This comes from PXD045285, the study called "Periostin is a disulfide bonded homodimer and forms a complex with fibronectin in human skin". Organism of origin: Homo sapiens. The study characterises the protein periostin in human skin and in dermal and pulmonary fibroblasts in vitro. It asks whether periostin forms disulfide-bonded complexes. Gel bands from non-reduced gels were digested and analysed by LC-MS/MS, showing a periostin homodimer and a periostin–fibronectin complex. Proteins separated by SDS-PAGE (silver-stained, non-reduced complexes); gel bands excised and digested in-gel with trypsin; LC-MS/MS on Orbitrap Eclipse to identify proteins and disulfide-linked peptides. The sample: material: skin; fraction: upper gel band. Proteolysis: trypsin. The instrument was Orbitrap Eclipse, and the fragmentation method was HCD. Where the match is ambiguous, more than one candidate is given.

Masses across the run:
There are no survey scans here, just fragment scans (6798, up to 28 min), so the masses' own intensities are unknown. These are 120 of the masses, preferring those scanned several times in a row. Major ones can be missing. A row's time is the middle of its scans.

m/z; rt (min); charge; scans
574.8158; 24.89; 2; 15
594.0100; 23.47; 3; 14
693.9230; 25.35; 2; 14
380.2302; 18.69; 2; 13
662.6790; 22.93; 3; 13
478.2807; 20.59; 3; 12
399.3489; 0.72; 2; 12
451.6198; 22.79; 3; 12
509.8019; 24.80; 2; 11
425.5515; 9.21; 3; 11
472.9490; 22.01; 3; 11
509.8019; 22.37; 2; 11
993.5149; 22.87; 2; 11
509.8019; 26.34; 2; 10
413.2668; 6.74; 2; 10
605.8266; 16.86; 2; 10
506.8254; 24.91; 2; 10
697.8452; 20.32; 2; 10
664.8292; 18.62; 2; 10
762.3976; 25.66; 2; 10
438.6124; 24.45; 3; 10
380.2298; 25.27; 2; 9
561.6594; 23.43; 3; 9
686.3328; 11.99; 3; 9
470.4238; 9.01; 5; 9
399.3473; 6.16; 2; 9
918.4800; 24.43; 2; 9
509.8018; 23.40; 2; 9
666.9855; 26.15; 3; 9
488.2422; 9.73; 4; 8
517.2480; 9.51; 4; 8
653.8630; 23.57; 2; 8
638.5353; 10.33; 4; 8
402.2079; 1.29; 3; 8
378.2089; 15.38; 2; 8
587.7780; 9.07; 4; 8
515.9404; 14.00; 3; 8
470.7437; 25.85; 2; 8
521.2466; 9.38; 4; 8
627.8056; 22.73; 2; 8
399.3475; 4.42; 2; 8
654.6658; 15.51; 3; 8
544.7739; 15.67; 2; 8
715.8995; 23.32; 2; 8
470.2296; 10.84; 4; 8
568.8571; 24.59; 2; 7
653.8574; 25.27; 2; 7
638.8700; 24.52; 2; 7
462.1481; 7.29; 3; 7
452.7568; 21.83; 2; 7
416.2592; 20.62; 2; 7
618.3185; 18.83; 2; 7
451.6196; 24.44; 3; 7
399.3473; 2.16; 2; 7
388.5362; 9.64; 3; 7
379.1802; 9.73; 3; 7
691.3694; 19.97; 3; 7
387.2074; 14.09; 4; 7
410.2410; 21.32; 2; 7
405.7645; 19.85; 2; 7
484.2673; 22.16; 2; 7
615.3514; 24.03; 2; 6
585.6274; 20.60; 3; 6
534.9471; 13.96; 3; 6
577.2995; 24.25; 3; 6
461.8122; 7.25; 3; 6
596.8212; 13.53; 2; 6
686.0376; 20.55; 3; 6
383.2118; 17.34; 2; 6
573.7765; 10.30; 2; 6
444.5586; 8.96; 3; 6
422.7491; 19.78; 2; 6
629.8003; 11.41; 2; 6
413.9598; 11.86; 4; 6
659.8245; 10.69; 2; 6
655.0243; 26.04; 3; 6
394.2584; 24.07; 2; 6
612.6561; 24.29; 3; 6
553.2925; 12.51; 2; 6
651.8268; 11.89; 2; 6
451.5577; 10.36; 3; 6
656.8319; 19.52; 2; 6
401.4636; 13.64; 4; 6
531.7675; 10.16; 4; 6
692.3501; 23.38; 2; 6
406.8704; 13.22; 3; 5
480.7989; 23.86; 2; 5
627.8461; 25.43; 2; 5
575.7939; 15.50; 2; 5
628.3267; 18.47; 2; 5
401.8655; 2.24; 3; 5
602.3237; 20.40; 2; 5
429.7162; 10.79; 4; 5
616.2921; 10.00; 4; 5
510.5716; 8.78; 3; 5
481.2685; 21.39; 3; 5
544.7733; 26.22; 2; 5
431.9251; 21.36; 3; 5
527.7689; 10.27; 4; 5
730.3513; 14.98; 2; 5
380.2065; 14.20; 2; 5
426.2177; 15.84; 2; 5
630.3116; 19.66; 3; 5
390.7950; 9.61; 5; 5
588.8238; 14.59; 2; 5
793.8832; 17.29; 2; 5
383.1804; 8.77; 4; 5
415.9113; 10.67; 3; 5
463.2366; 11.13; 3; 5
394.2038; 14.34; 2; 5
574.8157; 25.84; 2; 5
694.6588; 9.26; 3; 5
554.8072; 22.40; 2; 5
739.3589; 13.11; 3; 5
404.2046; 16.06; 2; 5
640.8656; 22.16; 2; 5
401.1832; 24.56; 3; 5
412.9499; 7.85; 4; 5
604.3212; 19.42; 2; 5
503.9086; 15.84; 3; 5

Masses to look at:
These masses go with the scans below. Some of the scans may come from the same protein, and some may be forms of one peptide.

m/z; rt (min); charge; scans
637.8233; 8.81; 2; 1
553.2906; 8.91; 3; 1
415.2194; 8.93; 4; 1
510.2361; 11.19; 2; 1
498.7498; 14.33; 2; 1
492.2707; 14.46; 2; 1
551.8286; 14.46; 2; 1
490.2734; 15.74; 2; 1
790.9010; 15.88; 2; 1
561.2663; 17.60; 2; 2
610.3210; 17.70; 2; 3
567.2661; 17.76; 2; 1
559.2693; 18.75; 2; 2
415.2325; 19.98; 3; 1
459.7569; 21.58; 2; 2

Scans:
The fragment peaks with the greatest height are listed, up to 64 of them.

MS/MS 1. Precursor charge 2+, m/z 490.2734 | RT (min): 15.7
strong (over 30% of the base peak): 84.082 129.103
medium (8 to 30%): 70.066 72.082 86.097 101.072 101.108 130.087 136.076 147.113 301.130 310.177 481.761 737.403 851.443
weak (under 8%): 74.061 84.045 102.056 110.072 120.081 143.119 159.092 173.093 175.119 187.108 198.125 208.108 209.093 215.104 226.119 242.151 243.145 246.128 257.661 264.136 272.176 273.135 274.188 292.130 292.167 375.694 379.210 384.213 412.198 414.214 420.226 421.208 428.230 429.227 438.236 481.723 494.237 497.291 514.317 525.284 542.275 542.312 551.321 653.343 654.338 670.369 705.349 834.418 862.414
Candidate sequences:
  KNWIQYK (confidence 99%)
Source protein: Fibrinogen gamma chain (FGG, P02679)
Assignments: 84.045 (immonium Q-NH3), 84.082 (immonium K-NH3), 86.097 (immonium L/I), 101.072 (immonium Q), 101.108 (a1), 129.103 (y1-H2O), 130.087 (y1-NH3), 136.076 (immonium Y), 147.113 (y1), 159.092 (immonium W), 226.119 (b2-NH3), 243.145 (b2), 292.167 (y2-H2O), 310.177 (y2), 412.198 (b3-NH3), 414.214 (int NWI), 420.226 (y3-H2O), 421.208 (y3-NH3), 428.230 (int WIQ), 429.227 (b3), 438.236 (y3), 481.761 (prec-NH3++), 514.317 (a4), 525.284 (b4-NH3), 542.275 (int NWIQ), 542.312 (b4), 551.321 (y4), 653.343 (b5-NH3), 670.369 (b5), 737.403 (y5), 834.418 (y6-NH3), 851.443 (y6)

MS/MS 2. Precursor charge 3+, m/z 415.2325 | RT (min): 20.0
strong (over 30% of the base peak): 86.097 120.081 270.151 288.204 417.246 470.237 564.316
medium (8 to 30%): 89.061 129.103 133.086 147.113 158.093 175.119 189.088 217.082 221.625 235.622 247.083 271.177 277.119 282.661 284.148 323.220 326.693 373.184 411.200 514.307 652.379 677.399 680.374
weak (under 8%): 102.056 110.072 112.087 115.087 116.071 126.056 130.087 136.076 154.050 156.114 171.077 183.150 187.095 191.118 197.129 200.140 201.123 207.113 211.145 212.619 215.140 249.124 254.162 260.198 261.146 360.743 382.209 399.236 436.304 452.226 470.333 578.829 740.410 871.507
Candidate sequences:
  SERPPIFEIR (confidence 99%)
Source protein: Prolow-density lipoprotein receptor-related protein 1 (LRP1, Q07954)
Assignments: 86.097 (immonium L/I), 102.056 (immonium E), 112.087 (immonium R-NH3), 120.081 (immonium F), 158.093 (y1-NH3), 175.119 (y1), 183.150 (int PI-CO), 187.095 (b3++), 189.088 (a2), 211.145 (int PI), 217.082 (b2), 235.622 (b4++), 249.124 (int FE-CO), 254.162 (int RP), 271.177 (y2-NH3), 277.119 (int FE), 282.661 (y4++), 284.148 (b5++), 288.204 (y2), 373.184 (b3), 399.236 (y3-H2O), 417.246 (y3), 452.226 (b4-H2O), 470.237 (b4), 514.307 (y8++), 564.316 (y4), 578.829 (y9++), 652.379 (a6), 677.399 (y5), 680.374 (b6), 871.507 (y7)

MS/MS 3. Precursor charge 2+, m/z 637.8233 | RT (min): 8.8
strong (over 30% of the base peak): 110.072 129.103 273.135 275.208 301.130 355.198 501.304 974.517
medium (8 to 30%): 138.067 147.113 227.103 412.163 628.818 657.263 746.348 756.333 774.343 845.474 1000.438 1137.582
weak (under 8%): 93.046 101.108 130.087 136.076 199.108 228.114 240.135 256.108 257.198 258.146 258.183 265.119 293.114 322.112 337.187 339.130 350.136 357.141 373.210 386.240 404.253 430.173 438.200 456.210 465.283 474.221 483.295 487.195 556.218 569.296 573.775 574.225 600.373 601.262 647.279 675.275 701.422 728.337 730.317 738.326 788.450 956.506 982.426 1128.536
Candidate sequences:
  HYEGSTVPEKK (confidence 99%)
Source protein: Haptoglobin (HP, P00738)
Assignments: 101.108 (immonium K), 110.072 (immonium H), 129.103 (y1-H2O), 130.087 (y1-NH3), 136.076 (immonium Y), 147.113 (y1), 199.108 (int PE-CO), 227.103 (int PE), 240.135 (int EK-H2O), 257.198 (y2-H2O), 258.146 (int EK), 258.183 (y2-NH3), 265.119 (int YE-CO), 273.135 (a2), 275.208 (y2), 293.114 (int YE), 301.130 (b2), 337.187 (int PEK-H2O), 350.136 (int YEG), 355.198 (int PEK), 386.240 (y3-H2O), 404.253 (y3), 412.163 (b3-H2O), 430.173 (b3), 483.295 (y4-H2O), 487.195 (b4), 501.304 (y4), 556.218 (b5-H2O), 569.296 (y10++), 574.225 (b5), 600.373 (y5), 628.818 (prec-H2O++), 647.279 (a6), 657.263 (b6-H2O), 675.275 (b6), 701.422 (y6), 746.348 (a7), 756.333 (b7-H2O), 774.343 (b7), 788.450 (y7), 845.474 (y8), 956.506 (y9-H2O), 974.517 (y9), 982.426 (b9-H2O), 1000.438 (b9), 1128.536 (b10), 1137.582 (y10)

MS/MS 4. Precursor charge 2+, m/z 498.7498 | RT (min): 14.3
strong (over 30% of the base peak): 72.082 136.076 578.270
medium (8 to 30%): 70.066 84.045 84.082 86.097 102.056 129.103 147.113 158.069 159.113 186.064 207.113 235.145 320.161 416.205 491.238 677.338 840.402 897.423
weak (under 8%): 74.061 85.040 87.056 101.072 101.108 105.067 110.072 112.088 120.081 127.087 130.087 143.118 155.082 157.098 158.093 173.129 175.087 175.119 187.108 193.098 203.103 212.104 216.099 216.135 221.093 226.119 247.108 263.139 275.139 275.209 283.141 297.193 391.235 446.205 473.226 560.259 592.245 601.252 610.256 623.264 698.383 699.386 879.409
Candidate sequences:
  VGYVSGW[+15.9949]GR (confidence 70%)
  another sequence or form (confidence 30%)
Source protein: Haptoglobin (HP, P00738), if the peptide is right
Assignments: 72.082 (immonium V), 112.088 (immonium R-NH3), 129.103 (a2), 136.076 (immonium Y), 157.098 (b2), 158.093 (y1-NH3), 159.113 (int VS-CO), 175.119 (y1), 187.108 (int VS), 193.098 (int GY-CO), 221.093 (int GY), 235.145 (int YV-CO), 263.139 (int YV), 320.161 (b3), 416.205 (y3-H2O), 446.205 (int VSGW[+15.9949]), 473.226 (y4-H2O), 491.238 (y4), 560.259 (y5-H2O), 578.270 (y5), 677.338 (y6), 840.402 (y7), 879.409 (y8-H2O), 897.423 (y8)

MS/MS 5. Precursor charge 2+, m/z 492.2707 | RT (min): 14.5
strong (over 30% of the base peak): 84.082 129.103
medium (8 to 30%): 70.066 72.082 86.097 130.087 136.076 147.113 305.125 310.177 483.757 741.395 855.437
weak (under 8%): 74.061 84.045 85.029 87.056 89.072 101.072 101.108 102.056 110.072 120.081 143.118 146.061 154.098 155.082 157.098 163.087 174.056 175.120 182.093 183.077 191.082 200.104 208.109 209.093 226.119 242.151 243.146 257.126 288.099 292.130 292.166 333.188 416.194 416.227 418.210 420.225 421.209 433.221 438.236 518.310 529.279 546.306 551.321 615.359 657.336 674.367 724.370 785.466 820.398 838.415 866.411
Relative to scan 1, this peptide measures about 3.99 Da heavier. Recurring here: scan 1's b2, y1, y2, y3 and y4. Shifted by that mass: that scan's b3 to 433.221, b4 to 546.306, b5 to 674.367, y5 to 741.395, y6 to 855.437.
Candidate sequences:
  KNW[+3.9949]IQYK (confidence 90%)
Source protein: Fibrinogen gamma chain (FGG, P02679)
Assignments: 84.045 (immonium Q-NH3), 84.082 (immonium K-NH3), 86.097 (immonium L/I), 87.056 (immonium N), 101.072 (immonium Q), 101.108 (a1), 129.103 (y1-H2O), 130.087 (y1-NH3), 136.076 (immonium Y), 147.113 (y1), 226.119 (b2-NH3), 243.146 (b2), 292.166 (y2-H2O), 310.177 (y2), 416.194 (b3-NH3), 418.210 (int NW[+3.9949]I), 420.225 (y3-H2O), 421.209 (y3-NH3), 433.221 (b3), 438.236 (y3), 483.757 (prec-NH3++), 518.310 (a4), 529.279 (b4-NH3), 546.306 (b4), 551.321 (y4), 657.336 (b5-NH3), 674.367 (b5), 724.370 (y5-NH3), 741.395 (y5), 820.398 (b6-NH3), 838.415 (y6-NH3), 855.437 (y6)

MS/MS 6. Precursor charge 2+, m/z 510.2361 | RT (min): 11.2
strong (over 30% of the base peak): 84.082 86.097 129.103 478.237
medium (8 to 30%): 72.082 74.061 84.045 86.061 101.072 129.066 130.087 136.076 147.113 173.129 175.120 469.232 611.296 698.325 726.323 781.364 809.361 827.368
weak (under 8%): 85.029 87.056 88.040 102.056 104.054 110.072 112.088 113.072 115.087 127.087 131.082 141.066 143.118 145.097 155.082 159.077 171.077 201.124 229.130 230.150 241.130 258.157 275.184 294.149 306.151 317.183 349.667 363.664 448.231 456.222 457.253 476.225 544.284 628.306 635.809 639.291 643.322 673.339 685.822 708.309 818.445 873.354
Candidate sequences:
  TRW[+31.9898]YSM[+15.9949]K (confidence 90%)
Source protein: Fibrinogen gamma chain (FGG, P02679)
Assignments: 74.061 (a1), 84.082 (immonium K-NH3), 104.054 (immonium M), 112.088 (immonium R-NH3), 129.103 (y1-H2O), 130.087 (y1-NH3), 136.076 (immonium Y), 147.113 (y1), 230.150 (y2-CH4SO), 241.130 (b2-NH3), 258.157 (b2), 294.149 (y2), 317.183 (y3-CH4SO), 363.664 (b5++), 448.231 (a3), 476.225 (b3), 478.237 (prec-CH4SO++), 611.296 (a4), 639.291 (b4), 698.325 (a5), 708.309 (b5-H2O), 726.323 (b5), 809.361 (b6-CH4SO), 873.354 (b6)

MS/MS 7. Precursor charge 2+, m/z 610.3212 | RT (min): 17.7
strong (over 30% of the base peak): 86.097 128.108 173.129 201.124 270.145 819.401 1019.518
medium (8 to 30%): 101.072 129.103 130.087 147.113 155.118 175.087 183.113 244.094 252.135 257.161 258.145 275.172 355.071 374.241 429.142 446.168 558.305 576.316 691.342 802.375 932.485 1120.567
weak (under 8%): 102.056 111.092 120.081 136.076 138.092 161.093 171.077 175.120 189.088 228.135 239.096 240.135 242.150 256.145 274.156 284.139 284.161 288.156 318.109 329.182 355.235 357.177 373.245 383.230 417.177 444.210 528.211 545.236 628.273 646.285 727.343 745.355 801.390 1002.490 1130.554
Candidate sequences:
  VTSIQDW[+15.9949]VQK (confidence 90%)
Source protein: Haptoglobin (HP, P00738)
Assignments: 86.097 (immonium L/I), 101.072 (immonium Q), 129.103 (y1-H2O), 130.087 (y1-NH3), 147.113 (y1), 161.093 (int TS-CO), 171.077 (int TS-H2O), 173.129 (a2), 183.113 (b2-H2O), 189.088 (int TS), 201.124 (b2), 228.135 (int VQ), 242.150 (int IQ), 244.094 (int QD), 257.161 (y2-H2O), 258.145 (y2-NH3), 270.145 (b3-H2O), 275.172 (y2), 288.156 (b3), 318.109 (int DW[+15.9949]), 329.182 (int SIQ), 357.177 (int IQD), 374.241 (y3), 383.230 (b4-H2O), 417.177 (int DW[+15.9949]V), 444.210 (int SIQD), 446.168 (int QDW[+15.9949]), 545.236 (int QDW[+15.9949]V), 558.305 (y4-H2O), 576.316 (y4), 691.342 (y5), 801.390 (y6-H2O), 802.375 (y6-NH3), 819.401 (y6), 932.485 (y7), 1002.490 (y8-NH3), 1019.518 (y8), 1120.567 (y9)

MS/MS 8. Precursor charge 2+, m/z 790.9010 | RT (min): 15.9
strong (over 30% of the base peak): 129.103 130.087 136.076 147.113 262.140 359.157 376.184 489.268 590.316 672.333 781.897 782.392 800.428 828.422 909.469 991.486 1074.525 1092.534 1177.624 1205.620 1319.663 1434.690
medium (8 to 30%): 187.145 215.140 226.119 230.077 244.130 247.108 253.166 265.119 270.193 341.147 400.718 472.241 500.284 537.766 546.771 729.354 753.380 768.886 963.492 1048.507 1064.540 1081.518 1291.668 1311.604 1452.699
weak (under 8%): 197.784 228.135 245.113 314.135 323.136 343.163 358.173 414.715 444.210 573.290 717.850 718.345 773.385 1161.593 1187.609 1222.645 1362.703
Candidate sequences:
  LRTEGDGVYTLNDK (confidence 99%)
Source protein: Haptoglobin (HP, P00738) (or a close relative)
Assignments: 129.103 (y1-H2O), 130.087 (y1-NH3), 136.076 (immonium Y), 147.113 (y1), 187.145 (int TL-CO), 215.140 (int TL), 228.135 (int LN), 230.077 (int ND), 244.130 (y2-H2O), 245.113 (y2-NH3), 247.108 (int YT-H2O), 253.166 (b2-NH3), 262.140 (y2), 265.119 (int YT), 270.193 (b2), 343.163 (int LND), 358.173 (y3-H2O), 359.157 (y3-NH3), 376.184 (y3), 414.715 (b8++), 444.210 (int TLND), 472.241 (y4-NH3), 489.268 (y4), 500.284 (b4), 537.766 (b10-H2O++), 546.771 (b10++), 573.290 (y5-NH3), 590.316 (y5), 672.333 (b6), 717.850 (b13++), 718.345 (b13++ iso1), 729.354 (b7), 753.380 (y6), 781.897 (prec-H2O++), 782.392 (prec-NH3++), 800.428 (a8), 828.422 (b8), 909.469 (y8), 963.492 (a9), 991.486 (b9), 1064.540 (a10), 1074.525 (b10-H2O), 1081.518 (y10), 1092.534 (b10), 1177.624 (a11), 1187.609 (b11-H2O), 1205.620 (b11), 1291.668 (a12), 1311.604 (y12), 1319.663 (b12), 1434.690 (b13)

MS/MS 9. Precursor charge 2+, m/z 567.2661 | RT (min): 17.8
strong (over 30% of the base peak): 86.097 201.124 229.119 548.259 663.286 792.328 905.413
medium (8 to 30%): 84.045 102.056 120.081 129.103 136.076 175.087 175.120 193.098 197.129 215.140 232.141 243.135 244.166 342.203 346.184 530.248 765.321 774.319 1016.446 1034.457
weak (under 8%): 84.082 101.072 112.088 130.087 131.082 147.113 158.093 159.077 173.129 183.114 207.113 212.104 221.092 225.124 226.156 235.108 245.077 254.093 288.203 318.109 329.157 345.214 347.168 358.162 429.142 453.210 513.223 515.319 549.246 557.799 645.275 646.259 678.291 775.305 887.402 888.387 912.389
Candidate sequences:
  VELEDW[+15.9949]NGR (confidence 90%)
Source protein: Fibrinogen gamma chain (FGG, P02679)
Assignments: 84.045 (immonium E-H2O), 86.097 (immonium L/I), 102.056 (immonium E), 112.088 (immonium R-NH3), 158.093 (y1-NH3), 175.120 (y1), 201.124 (a2), 215.140 (int EL-CO), 225.124 (int EL-H2O), 229.119 (b2), 232.141 (y2), 243.135 (int EL), 245.077 (int ED), 318.109 (int DW[+15.9949]), 329.157 (y3-NH3), 342.203 (b3), 346.184 (y3), 358.162 (int LED), 453.210 (y7++), 530.248 (y4-H2O), 548.259 (y4), 645.275 (y5-H2O), 646.259 (y5-NH3), 663.286 (y5), 774.319 (y6-H2O), 775.305 (y6-NH3), 792.328 (y6), 887.402 (y7-H2O), 888.387 (y7-NH3), 905.413 (y7), 1016.446 (y8-H2O), 1034.457 (y8)

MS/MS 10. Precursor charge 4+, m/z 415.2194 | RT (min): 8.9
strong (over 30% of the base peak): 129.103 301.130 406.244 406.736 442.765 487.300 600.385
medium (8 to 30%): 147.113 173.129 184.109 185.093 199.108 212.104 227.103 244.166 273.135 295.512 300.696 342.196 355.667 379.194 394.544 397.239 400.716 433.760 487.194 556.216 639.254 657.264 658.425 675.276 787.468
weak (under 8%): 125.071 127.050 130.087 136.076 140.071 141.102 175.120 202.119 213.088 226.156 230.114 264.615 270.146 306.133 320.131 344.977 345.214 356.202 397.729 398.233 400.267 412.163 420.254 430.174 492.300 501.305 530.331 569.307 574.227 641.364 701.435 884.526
Against scan 3, this peptide measures about 383.22 Da heavier. Shared peaks include scan 3's b2, b3, b4, b5, b6 and y1. Moved by the same mass: scan 3's y2 to 658.425 (y5 here), y3 to 787.468 (y6 here), y4 to 884.526 (y7 here).
Candidate sequences:
  HYEGSTVPEKK[+57.0215]TPK (confidence 70%)
  another sequence or form (confidence 30%)
Source protein: Haptoglobin (HP, P00738), if the peptide is right
Assignments: 129.103 (y1-H2O), 130.087 (y1-NH3), 136.076 (immonium Y), 147.113 (y1), 226.156 (y2-H2O), 244.166 (y2), 273.135 (a2), 295.512 (y7+++), 301.130 (b2), 345.214 (y3), 412.163 (b3-H2O), 430.174 (b3), 433.760 (y7-H2O++), 442.765 (y7++), 487.194 (b4), 492.300 (y8++), 530.331 (y4), 556.216 (b5-H2O), 574.227 (b5), 641.364 (int PEKK[+57.0215]T), 657.264 (b6-H2O), 658.425 (y5), 675.276 (b6), 787.468 (y6), 884.526 (y7)

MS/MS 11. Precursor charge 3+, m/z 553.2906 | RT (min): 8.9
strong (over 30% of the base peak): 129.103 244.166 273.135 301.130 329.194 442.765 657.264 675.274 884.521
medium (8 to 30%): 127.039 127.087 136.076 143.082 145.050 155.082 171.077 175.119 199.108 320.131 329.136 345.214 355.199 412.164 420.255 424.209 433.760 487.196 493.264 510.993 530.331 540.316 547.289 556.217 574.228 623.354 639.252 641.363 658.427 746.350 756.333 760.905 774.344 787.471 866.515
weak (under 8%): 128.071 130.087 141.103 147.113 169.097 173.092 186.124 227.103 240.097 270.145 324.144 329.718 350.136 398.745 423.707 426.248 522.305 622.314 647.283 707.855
Against scan 3, this peptide measures about 383.22 Da heavier. Recurring here: scan 3's b2, b4, b5, b6, b7 and y1. Shifted by that mass, divided by the ion's charge: that scan's y2 to 658.427 (y5 here), y3 to 787.471 (y6 here), y4 to 884.521 (y7 here), y10++ to 760.905 (y13++ here).
Candidate sequences:
  HYEGSTVPEKK[+57.0215]TPK (confidence 75%)
  another sequence or form (confidence 25%)
Source protein: Haptoglobin (HP, P00738), if the peptide is right
Assignments: 129.103 (y1-H2O), 130.087 (y1-NH3), 136.076 (immonium Y), 147.113 (y1), 199.108 (int TP), 227.103 (int PE), 244.166 (y2), 273.135 (a2), 301.130 (b2), 329.136 (b6-H2O++), 329.718 (y5++), 345.214 (y3), 350.136 (int YEG), 355.199 (int PEK), 412.164 (b3-H2O), 433.760 (y7-H2O++), 442.765 (y7++), 487.196 (b4), 530.331 (y4), 540.316 (int PEKK[+57.0215]), 547.289 (prec-H2O+++), 556.217 (b5-H2O), 574.228 (b5), 641.363 (int PEKK[+57.0215]T), 647.283 (a6), 657.264 (b6-H2O), 658.427 (y5), 675.274 (b6), 707.855 (b12++), 746.350 (a7), 756.333 (b7-H2O), 760.905 (y13++), 774.344 (b7), 787.471 (y6), 866.515 (y7-H2O), 884.521 (y7)

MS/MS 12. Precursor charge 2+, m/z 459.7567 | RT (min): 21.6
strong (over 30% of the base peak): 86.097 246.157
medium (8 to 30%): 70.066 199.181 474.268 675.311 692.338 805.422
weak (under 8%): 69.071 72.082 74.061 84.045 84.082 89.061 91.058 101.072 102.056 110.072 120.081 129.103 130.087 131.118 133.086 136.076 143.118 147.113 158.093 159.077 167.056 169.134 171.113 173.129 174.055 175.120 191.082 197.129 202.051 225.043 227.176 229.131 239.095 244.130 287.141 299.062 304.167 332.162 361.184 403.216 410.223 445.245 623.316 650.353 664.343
Candidate sequences:
  ILW[+31.9898]IDAR (confidence 90%)
Source protein: Prolow-density lipoprotein receptor-related protein 1 (LRP1, Q07954)
Assignments: 86.097 (immonium L/I), 158.093 (y1-NH3), 175.120 (y1), 199.181 (a2), 227.176 (b2), 229.131 (y2-NH3), 246.157 (y2), 304.167 (int LW[+31.9898]-CO), 332.162 (int LW[+31.9898]), 361.184 (y3), 403.216 (y6++), 445.245 (b3), 474.268 (y4), 675.311 (y5-NH3), 692.338 (y5), 805.422 (y6)

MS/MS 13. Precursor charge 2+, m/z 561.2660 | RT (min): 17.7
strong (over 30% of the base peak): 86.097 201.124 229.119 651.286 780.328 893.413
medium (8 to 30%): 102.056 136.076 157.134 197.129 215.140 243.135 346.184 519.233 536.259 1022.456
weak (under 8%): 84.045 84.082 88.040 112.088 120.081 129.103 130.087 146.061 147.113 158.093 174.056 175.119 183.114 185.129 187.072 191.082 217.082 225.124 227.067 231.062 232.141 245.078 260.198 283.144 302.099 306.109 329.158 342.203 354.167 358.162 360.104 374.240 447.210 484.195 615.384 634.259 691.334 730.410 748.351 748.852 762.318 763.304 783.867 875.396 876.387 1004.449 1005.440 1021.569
Relative to scan 9, this peptide measures about 12.00 Da lighter. Shared peaks include scan 9's b2, b3, y1, y2 and y3. Moved by the same mass, divided by the ion's charge: scan 9's y4 to 536.259, y5 to 651.286, y6 to 780.328, y7 to 893.413, y7++ to 447.210.
Candidate sequences:
  VELEDW[+3.9949]NGR (confidence 90%)
Source protein: Fibrinogen gamma chain (FGG, P02679)
Assignments: 84.045 (immonium E-H2O), 86.097 (immonium L/I), 88.040 (immonium D), 102.056 (immonium E), 112.088 (immonium R-NH3), 158.093 (y1-NH3), 175.119 (y1), 201.124 (a2), 215.140 (int EL-CO), 217.082 (int ED-CO), 225.124 (int EL-H2O), 227.067 (int ED-H2O), 229.119 (b2), 232.141 (y2), 243.135 (int EL), 245.078 (int ED), 306.109 (int DW[+3.9949]), 329.158 (y3-NH3), 342.203 (b3), 346.184 (y3), 358.162 (int LED), 447.210 (y7++), 519.233 (y4-NH3), 536.259 (y4), 634.259 (y5-NH3), 651.286 (y5), 762.318 (y6-H2O), 763.304 (y6-NH3), 780.328 (y6), 875.396 (y7-H2O), 876.387 (y7-NH3), 893.413 (y7), 1004.449 (y8-H2O), 1022.456 (y8)

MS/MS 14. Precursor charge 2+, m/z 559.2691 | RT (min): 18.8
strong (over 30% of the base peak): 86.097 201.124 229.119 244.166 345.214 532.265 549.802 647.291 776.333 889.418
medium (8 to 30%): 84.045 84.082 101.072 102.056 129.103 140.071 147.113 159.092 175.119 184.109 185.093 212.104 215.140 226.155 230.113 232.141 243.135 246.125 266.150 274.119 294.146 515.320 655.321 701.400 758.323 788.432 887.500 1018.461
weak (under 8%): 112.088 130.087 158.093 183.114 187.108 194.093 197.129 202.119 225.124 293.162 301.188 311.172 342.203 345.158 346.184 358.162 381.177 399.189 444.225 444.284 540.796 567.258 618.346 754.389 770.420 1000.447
Against scan 13, this peptide measures about 3.99 Da lighter. The peaks in common include that scan's b2, b3, y1, y2 and y3. Moved by the same mass: that scan's y4 to 532.265, y5 to 647.291, y6 to 776.333, y7 to 889.418, y8 to 1018.461.
Candidate sequences:
  VELEDWNGR (confidence 99%)
Source protein: Fibrinogen gamma chain (FGG, P02679)
Assignments: 84.045 (immonium E-H2O), 86.097 (immonium L/I), 102.056 (immonium E), 112.088 (immonium R-NH3), 158.093 (y1-NH3), 159.092 (immonium W), 175.119 (y1), 201.124 (a2), 215.140 (int EL-CO), 225.124 (int EL-H2O), 229.119 (b2), 232.141 (y2), 243.135 (int EL), 342.203 (b3), 346.184 (y3), 358.162 (int LED), 532.265 (y4), 647.291 (y5), 758.323 (y6-H2O), 776.333 (y6), 889.418 (y7), 1000.447 (y8-H2O), 1018.461 (y8)
Likely also present: QTVSWAVTPK, 2+, precursor 558.81. Ions: 147.113 (y1), 230.113 (b2), 244.166 (y2), 345.214 (y3), 444.284 (y4), 515.320 (y5), 701.400 (y6), 788.432 (y7), 887.500 (y8)

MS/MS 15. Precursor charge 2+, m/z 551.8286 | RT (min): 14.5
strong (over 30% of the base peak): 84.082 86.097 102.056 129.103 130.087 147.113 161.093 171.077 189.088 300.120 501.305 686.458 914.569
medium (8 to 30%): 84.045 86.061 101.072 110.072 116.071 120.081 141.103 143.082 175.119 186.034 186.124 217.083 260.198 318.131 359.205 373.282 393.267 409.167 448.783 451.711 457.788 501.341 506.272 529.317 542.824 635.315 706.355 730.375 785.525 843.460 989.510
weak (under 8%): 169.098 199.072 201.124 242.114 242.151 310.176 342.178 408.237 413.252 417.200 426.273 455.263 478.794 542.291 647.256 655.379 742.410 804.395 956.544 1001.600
Candidate sequences:
  TSEVK[+57.0215]QLIK (confidence 90%)
Source protein: Fibrinogen gamma chain (FGG, P02679)
Assignments: 84.045 (immonium E-H2O), 84.082 (immonium K-NH3), 86.097 (immonium L/I), 101.072 (immonium Q), 102.056 (immonium E), 129.103 (y1-H2O), 130.087 (y1-NH3), 147.113 (y1), 161.093 (a2), 171.077 (b2-H2O), 189.088 (b2), 199.072 (int SE-H2O), 217.083 (int SE), 242.151 (int QL), 260.198 (y2), 300.120 (b3-H2O), 318.131 (b3), 373.282 (y3), 393.267 (y6++), 413.252 (int VK[+57.0215]Q), 417.200 (b4), 448.783 (y7-H2O++), 457.788 (y7++), 501.305 (y8++), 501.341 (y4), 542.291 (int EVK[+57.0215]Q), 542.824 (prec-H2O++), 686.458 (y5), 730.375 (b6), 785.525 (y6), 843.460 (b7), 914.569 (y7), 956.544 (b8), 1001.600 (y8)

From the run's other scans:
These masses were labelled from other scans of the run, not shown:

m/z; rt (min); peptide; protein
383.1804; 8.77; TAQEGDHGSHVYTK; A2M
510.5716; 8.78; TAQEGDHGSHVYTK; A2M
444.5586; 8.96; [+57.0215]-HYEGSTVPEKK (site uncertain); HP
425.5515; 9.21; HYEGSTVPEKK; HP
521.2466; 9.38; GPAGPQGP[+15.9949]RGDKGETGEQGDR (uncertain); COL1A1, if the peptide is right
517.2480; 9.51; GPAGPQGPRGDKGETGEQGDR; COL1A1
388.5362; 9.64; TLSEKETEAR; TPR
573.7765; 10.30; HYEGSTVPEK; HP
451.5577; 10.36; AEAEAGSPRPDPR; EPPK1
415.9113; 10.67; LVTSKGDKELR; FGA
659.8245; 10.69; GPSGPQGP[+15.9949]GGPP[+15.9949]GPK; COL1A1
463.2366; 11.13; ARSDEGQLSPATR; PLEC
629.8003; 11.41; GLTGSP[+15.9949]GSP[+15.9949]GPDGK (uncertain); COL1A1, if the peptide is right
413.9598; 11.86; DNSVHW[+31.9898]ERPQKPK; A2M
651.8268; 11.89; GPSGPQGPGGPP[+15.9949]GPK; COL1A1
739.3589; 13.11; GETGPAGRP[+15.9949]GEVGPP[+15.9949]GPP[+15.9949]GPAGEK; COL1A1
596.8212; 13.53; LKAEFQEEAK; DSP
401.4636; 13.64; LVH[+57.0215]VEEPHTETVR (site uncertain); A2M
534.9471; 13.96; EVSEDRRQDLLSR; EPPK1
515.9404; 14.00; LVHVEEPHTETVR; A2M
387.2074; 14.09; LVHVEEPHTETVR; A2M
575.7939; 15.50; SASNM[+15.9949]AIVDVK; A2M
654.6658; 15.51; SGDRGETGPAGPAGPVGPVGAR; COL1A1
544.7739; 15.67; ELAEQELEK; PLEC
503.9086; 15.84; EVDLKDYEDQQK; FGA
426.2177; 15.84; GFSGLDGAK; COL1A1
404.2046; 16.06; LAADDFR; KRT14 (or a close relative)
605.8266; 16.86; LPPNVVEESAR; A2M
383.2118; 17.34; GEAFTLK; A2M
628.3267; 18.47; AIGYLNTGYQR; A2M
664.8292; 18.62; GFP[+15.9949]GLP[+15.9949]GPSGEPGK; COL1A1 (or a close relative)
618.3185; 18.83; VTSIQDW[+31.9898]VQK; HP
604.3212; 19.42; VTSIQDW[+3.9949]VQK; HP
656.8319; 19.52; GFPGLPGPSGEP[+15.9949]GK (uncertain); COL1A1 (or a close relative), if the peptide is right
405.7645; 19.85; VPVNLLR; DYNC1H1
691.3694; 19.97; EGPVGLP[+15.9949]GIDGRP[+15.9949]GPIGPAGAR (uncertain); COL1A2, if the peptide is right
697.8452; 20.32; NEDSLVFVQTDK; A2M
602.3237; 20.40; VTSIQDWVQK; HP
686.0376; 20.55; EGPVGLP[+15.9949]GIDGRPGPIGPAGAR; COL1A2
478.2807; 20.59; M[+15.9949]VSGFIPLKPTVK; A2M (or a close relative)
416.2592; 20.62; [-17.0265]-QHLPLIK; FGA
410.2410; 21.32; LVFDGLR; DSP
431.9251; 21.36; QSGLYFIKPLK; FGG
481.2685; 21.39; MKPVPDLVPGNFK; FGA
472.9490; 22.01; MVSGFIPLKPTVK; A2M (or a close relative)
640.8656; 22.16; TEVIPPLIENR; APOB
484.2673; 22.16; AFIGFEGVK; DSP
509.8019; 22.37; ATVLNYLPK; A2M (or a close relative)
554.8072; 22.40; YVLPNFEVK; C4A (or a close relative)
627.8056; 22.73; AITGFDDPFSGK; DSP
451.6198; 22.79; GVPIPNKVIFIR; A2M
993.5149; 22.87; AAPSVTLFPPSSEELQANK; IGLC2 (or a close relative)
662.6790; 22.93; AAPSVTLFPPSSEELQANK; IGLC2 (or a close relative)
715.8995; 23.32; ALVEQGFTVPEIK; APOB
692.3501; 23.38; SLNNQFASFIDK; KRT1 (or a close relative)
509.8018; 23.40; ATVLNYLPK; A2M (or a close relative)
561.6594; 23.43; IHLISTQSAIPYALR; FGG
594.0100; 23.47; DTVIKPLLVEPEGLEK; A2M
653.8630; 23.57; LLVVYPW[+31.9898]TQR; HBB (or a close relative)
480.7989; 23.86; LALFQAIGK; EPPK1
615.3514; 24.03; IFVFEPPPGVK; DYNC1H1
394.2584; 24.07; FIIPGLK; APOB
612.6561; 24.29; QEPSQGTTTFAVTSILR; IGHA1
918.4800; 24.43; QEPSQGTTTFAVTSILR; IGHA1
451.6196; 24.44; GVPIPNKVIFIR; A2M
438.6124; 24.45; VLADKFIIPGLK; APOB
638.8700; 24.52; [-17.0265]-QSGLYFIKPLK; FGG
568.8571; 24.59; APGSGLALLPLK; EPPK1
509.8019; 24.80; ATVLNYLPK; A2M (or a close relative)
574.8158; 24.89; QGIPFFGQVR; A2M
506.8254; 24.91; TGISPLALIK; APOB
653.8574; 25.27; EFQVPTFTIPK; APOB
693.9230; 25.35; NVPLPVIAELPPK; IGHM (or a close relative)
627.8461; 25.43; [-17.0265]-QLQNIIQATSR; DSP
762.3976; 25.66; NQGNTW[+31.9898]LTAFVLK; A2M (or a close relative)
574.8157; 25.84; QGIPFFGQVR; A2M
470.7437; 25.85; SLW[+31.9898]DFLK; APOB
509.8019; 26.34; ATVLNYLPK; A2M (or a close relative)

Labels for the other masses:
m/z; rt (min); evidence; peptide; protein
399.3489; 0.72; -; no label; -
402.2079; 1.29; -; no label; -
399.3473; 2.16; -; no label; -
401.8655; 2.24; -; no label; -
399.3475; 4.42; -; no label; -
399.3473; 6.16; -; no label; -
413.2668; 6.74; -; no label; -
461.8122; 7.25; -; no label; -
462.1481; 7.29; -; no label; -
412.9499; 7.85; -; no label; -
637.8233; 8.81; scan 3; HYEGSTVPEKK; HP
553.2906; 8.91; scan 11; HYEGSTVPEKK[+57.0215]TPK (uncertain); HP, if the peptide is right
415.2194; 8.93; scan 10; HYEGSTVPEKK[+57.0215]TPK (uncertain); HP, if the peptide is right
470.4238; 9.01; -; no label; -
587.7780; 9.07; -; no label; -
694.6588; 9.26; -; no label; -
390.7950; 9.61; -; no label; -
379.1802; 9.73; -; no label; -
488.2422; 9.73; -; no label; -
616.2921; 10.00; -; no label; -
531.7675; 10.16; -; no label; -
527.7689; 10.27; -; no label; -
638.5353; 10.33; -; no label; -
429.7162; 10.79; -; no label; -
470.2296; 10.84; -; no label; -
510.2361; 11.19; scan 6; TRW[+31.9898]YSM[+15.9949]K; FGG
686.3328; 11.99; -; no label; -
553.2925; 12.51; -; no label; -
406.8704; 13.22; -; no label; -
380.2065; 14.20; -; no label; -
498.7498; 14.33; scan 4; VGYVSGW[+15.9949]GR (uncertain); HP, if the peptide is right
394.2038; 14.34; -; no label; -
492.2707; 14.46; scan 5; KNW[+3.9949]IQYK; FGG
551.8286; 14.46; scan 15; TSEVK[+57.0215]QLIK; FGG
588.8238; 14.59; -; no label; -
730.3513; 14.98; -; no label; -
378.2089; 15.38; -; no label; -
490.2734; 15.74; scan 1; KNWIQYK; FGG
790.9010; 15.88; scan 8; LRTEGDGVYTLNDK; HP (or a close relative)
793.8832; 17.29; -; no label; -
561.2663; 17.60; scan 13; VELEDW[+3.9949]NGR; FGG
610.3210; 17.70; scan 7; VTSIQDW[+15.9949]VQK; HP
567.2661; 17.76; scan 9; VELEDW[+15.9949]NGR; FGG
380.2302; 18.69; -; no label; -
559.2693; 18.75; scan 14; VELEDWNGR; FGG
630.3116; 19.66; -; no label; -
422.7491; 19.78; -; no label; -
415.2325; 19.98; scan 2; SERPPIFEIR; LRP1
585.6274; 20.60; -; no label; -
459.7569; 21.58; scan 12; ILW[+31.9898]IDAR; LRP1
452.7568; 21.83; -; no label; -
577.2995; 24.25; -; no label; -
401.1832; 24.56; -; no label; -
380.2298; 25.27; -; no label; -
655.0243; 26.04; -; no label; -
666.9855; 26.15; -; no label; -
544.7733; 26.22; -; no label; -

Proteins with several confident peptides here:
- Scans 1, 5, 6, 9, 13, 14 and 15: 4 peptides of Fibrinogen gamma chain (FGG, P02679). These scans cover residues 80-88, 232-238, 274-282 and 400-406 of its 453 residues.
- Scans 2 and 12: 2 peptides of Prolow-density lipoprotein receptor-related protein 1 (LRP1, Q07954). These scans cover residues 784-793 and 1448-1454 of its 4544 residues.
- Scans 3, 7 and 8: 3 peptides of Haptoglobin (HP, P00738). These scans cover residues 58-71, 312-322 and 392-401 of its 406 residues. 1 of the peptides could also come from a close relative. Scans 4, 10 and 11 may belong here too.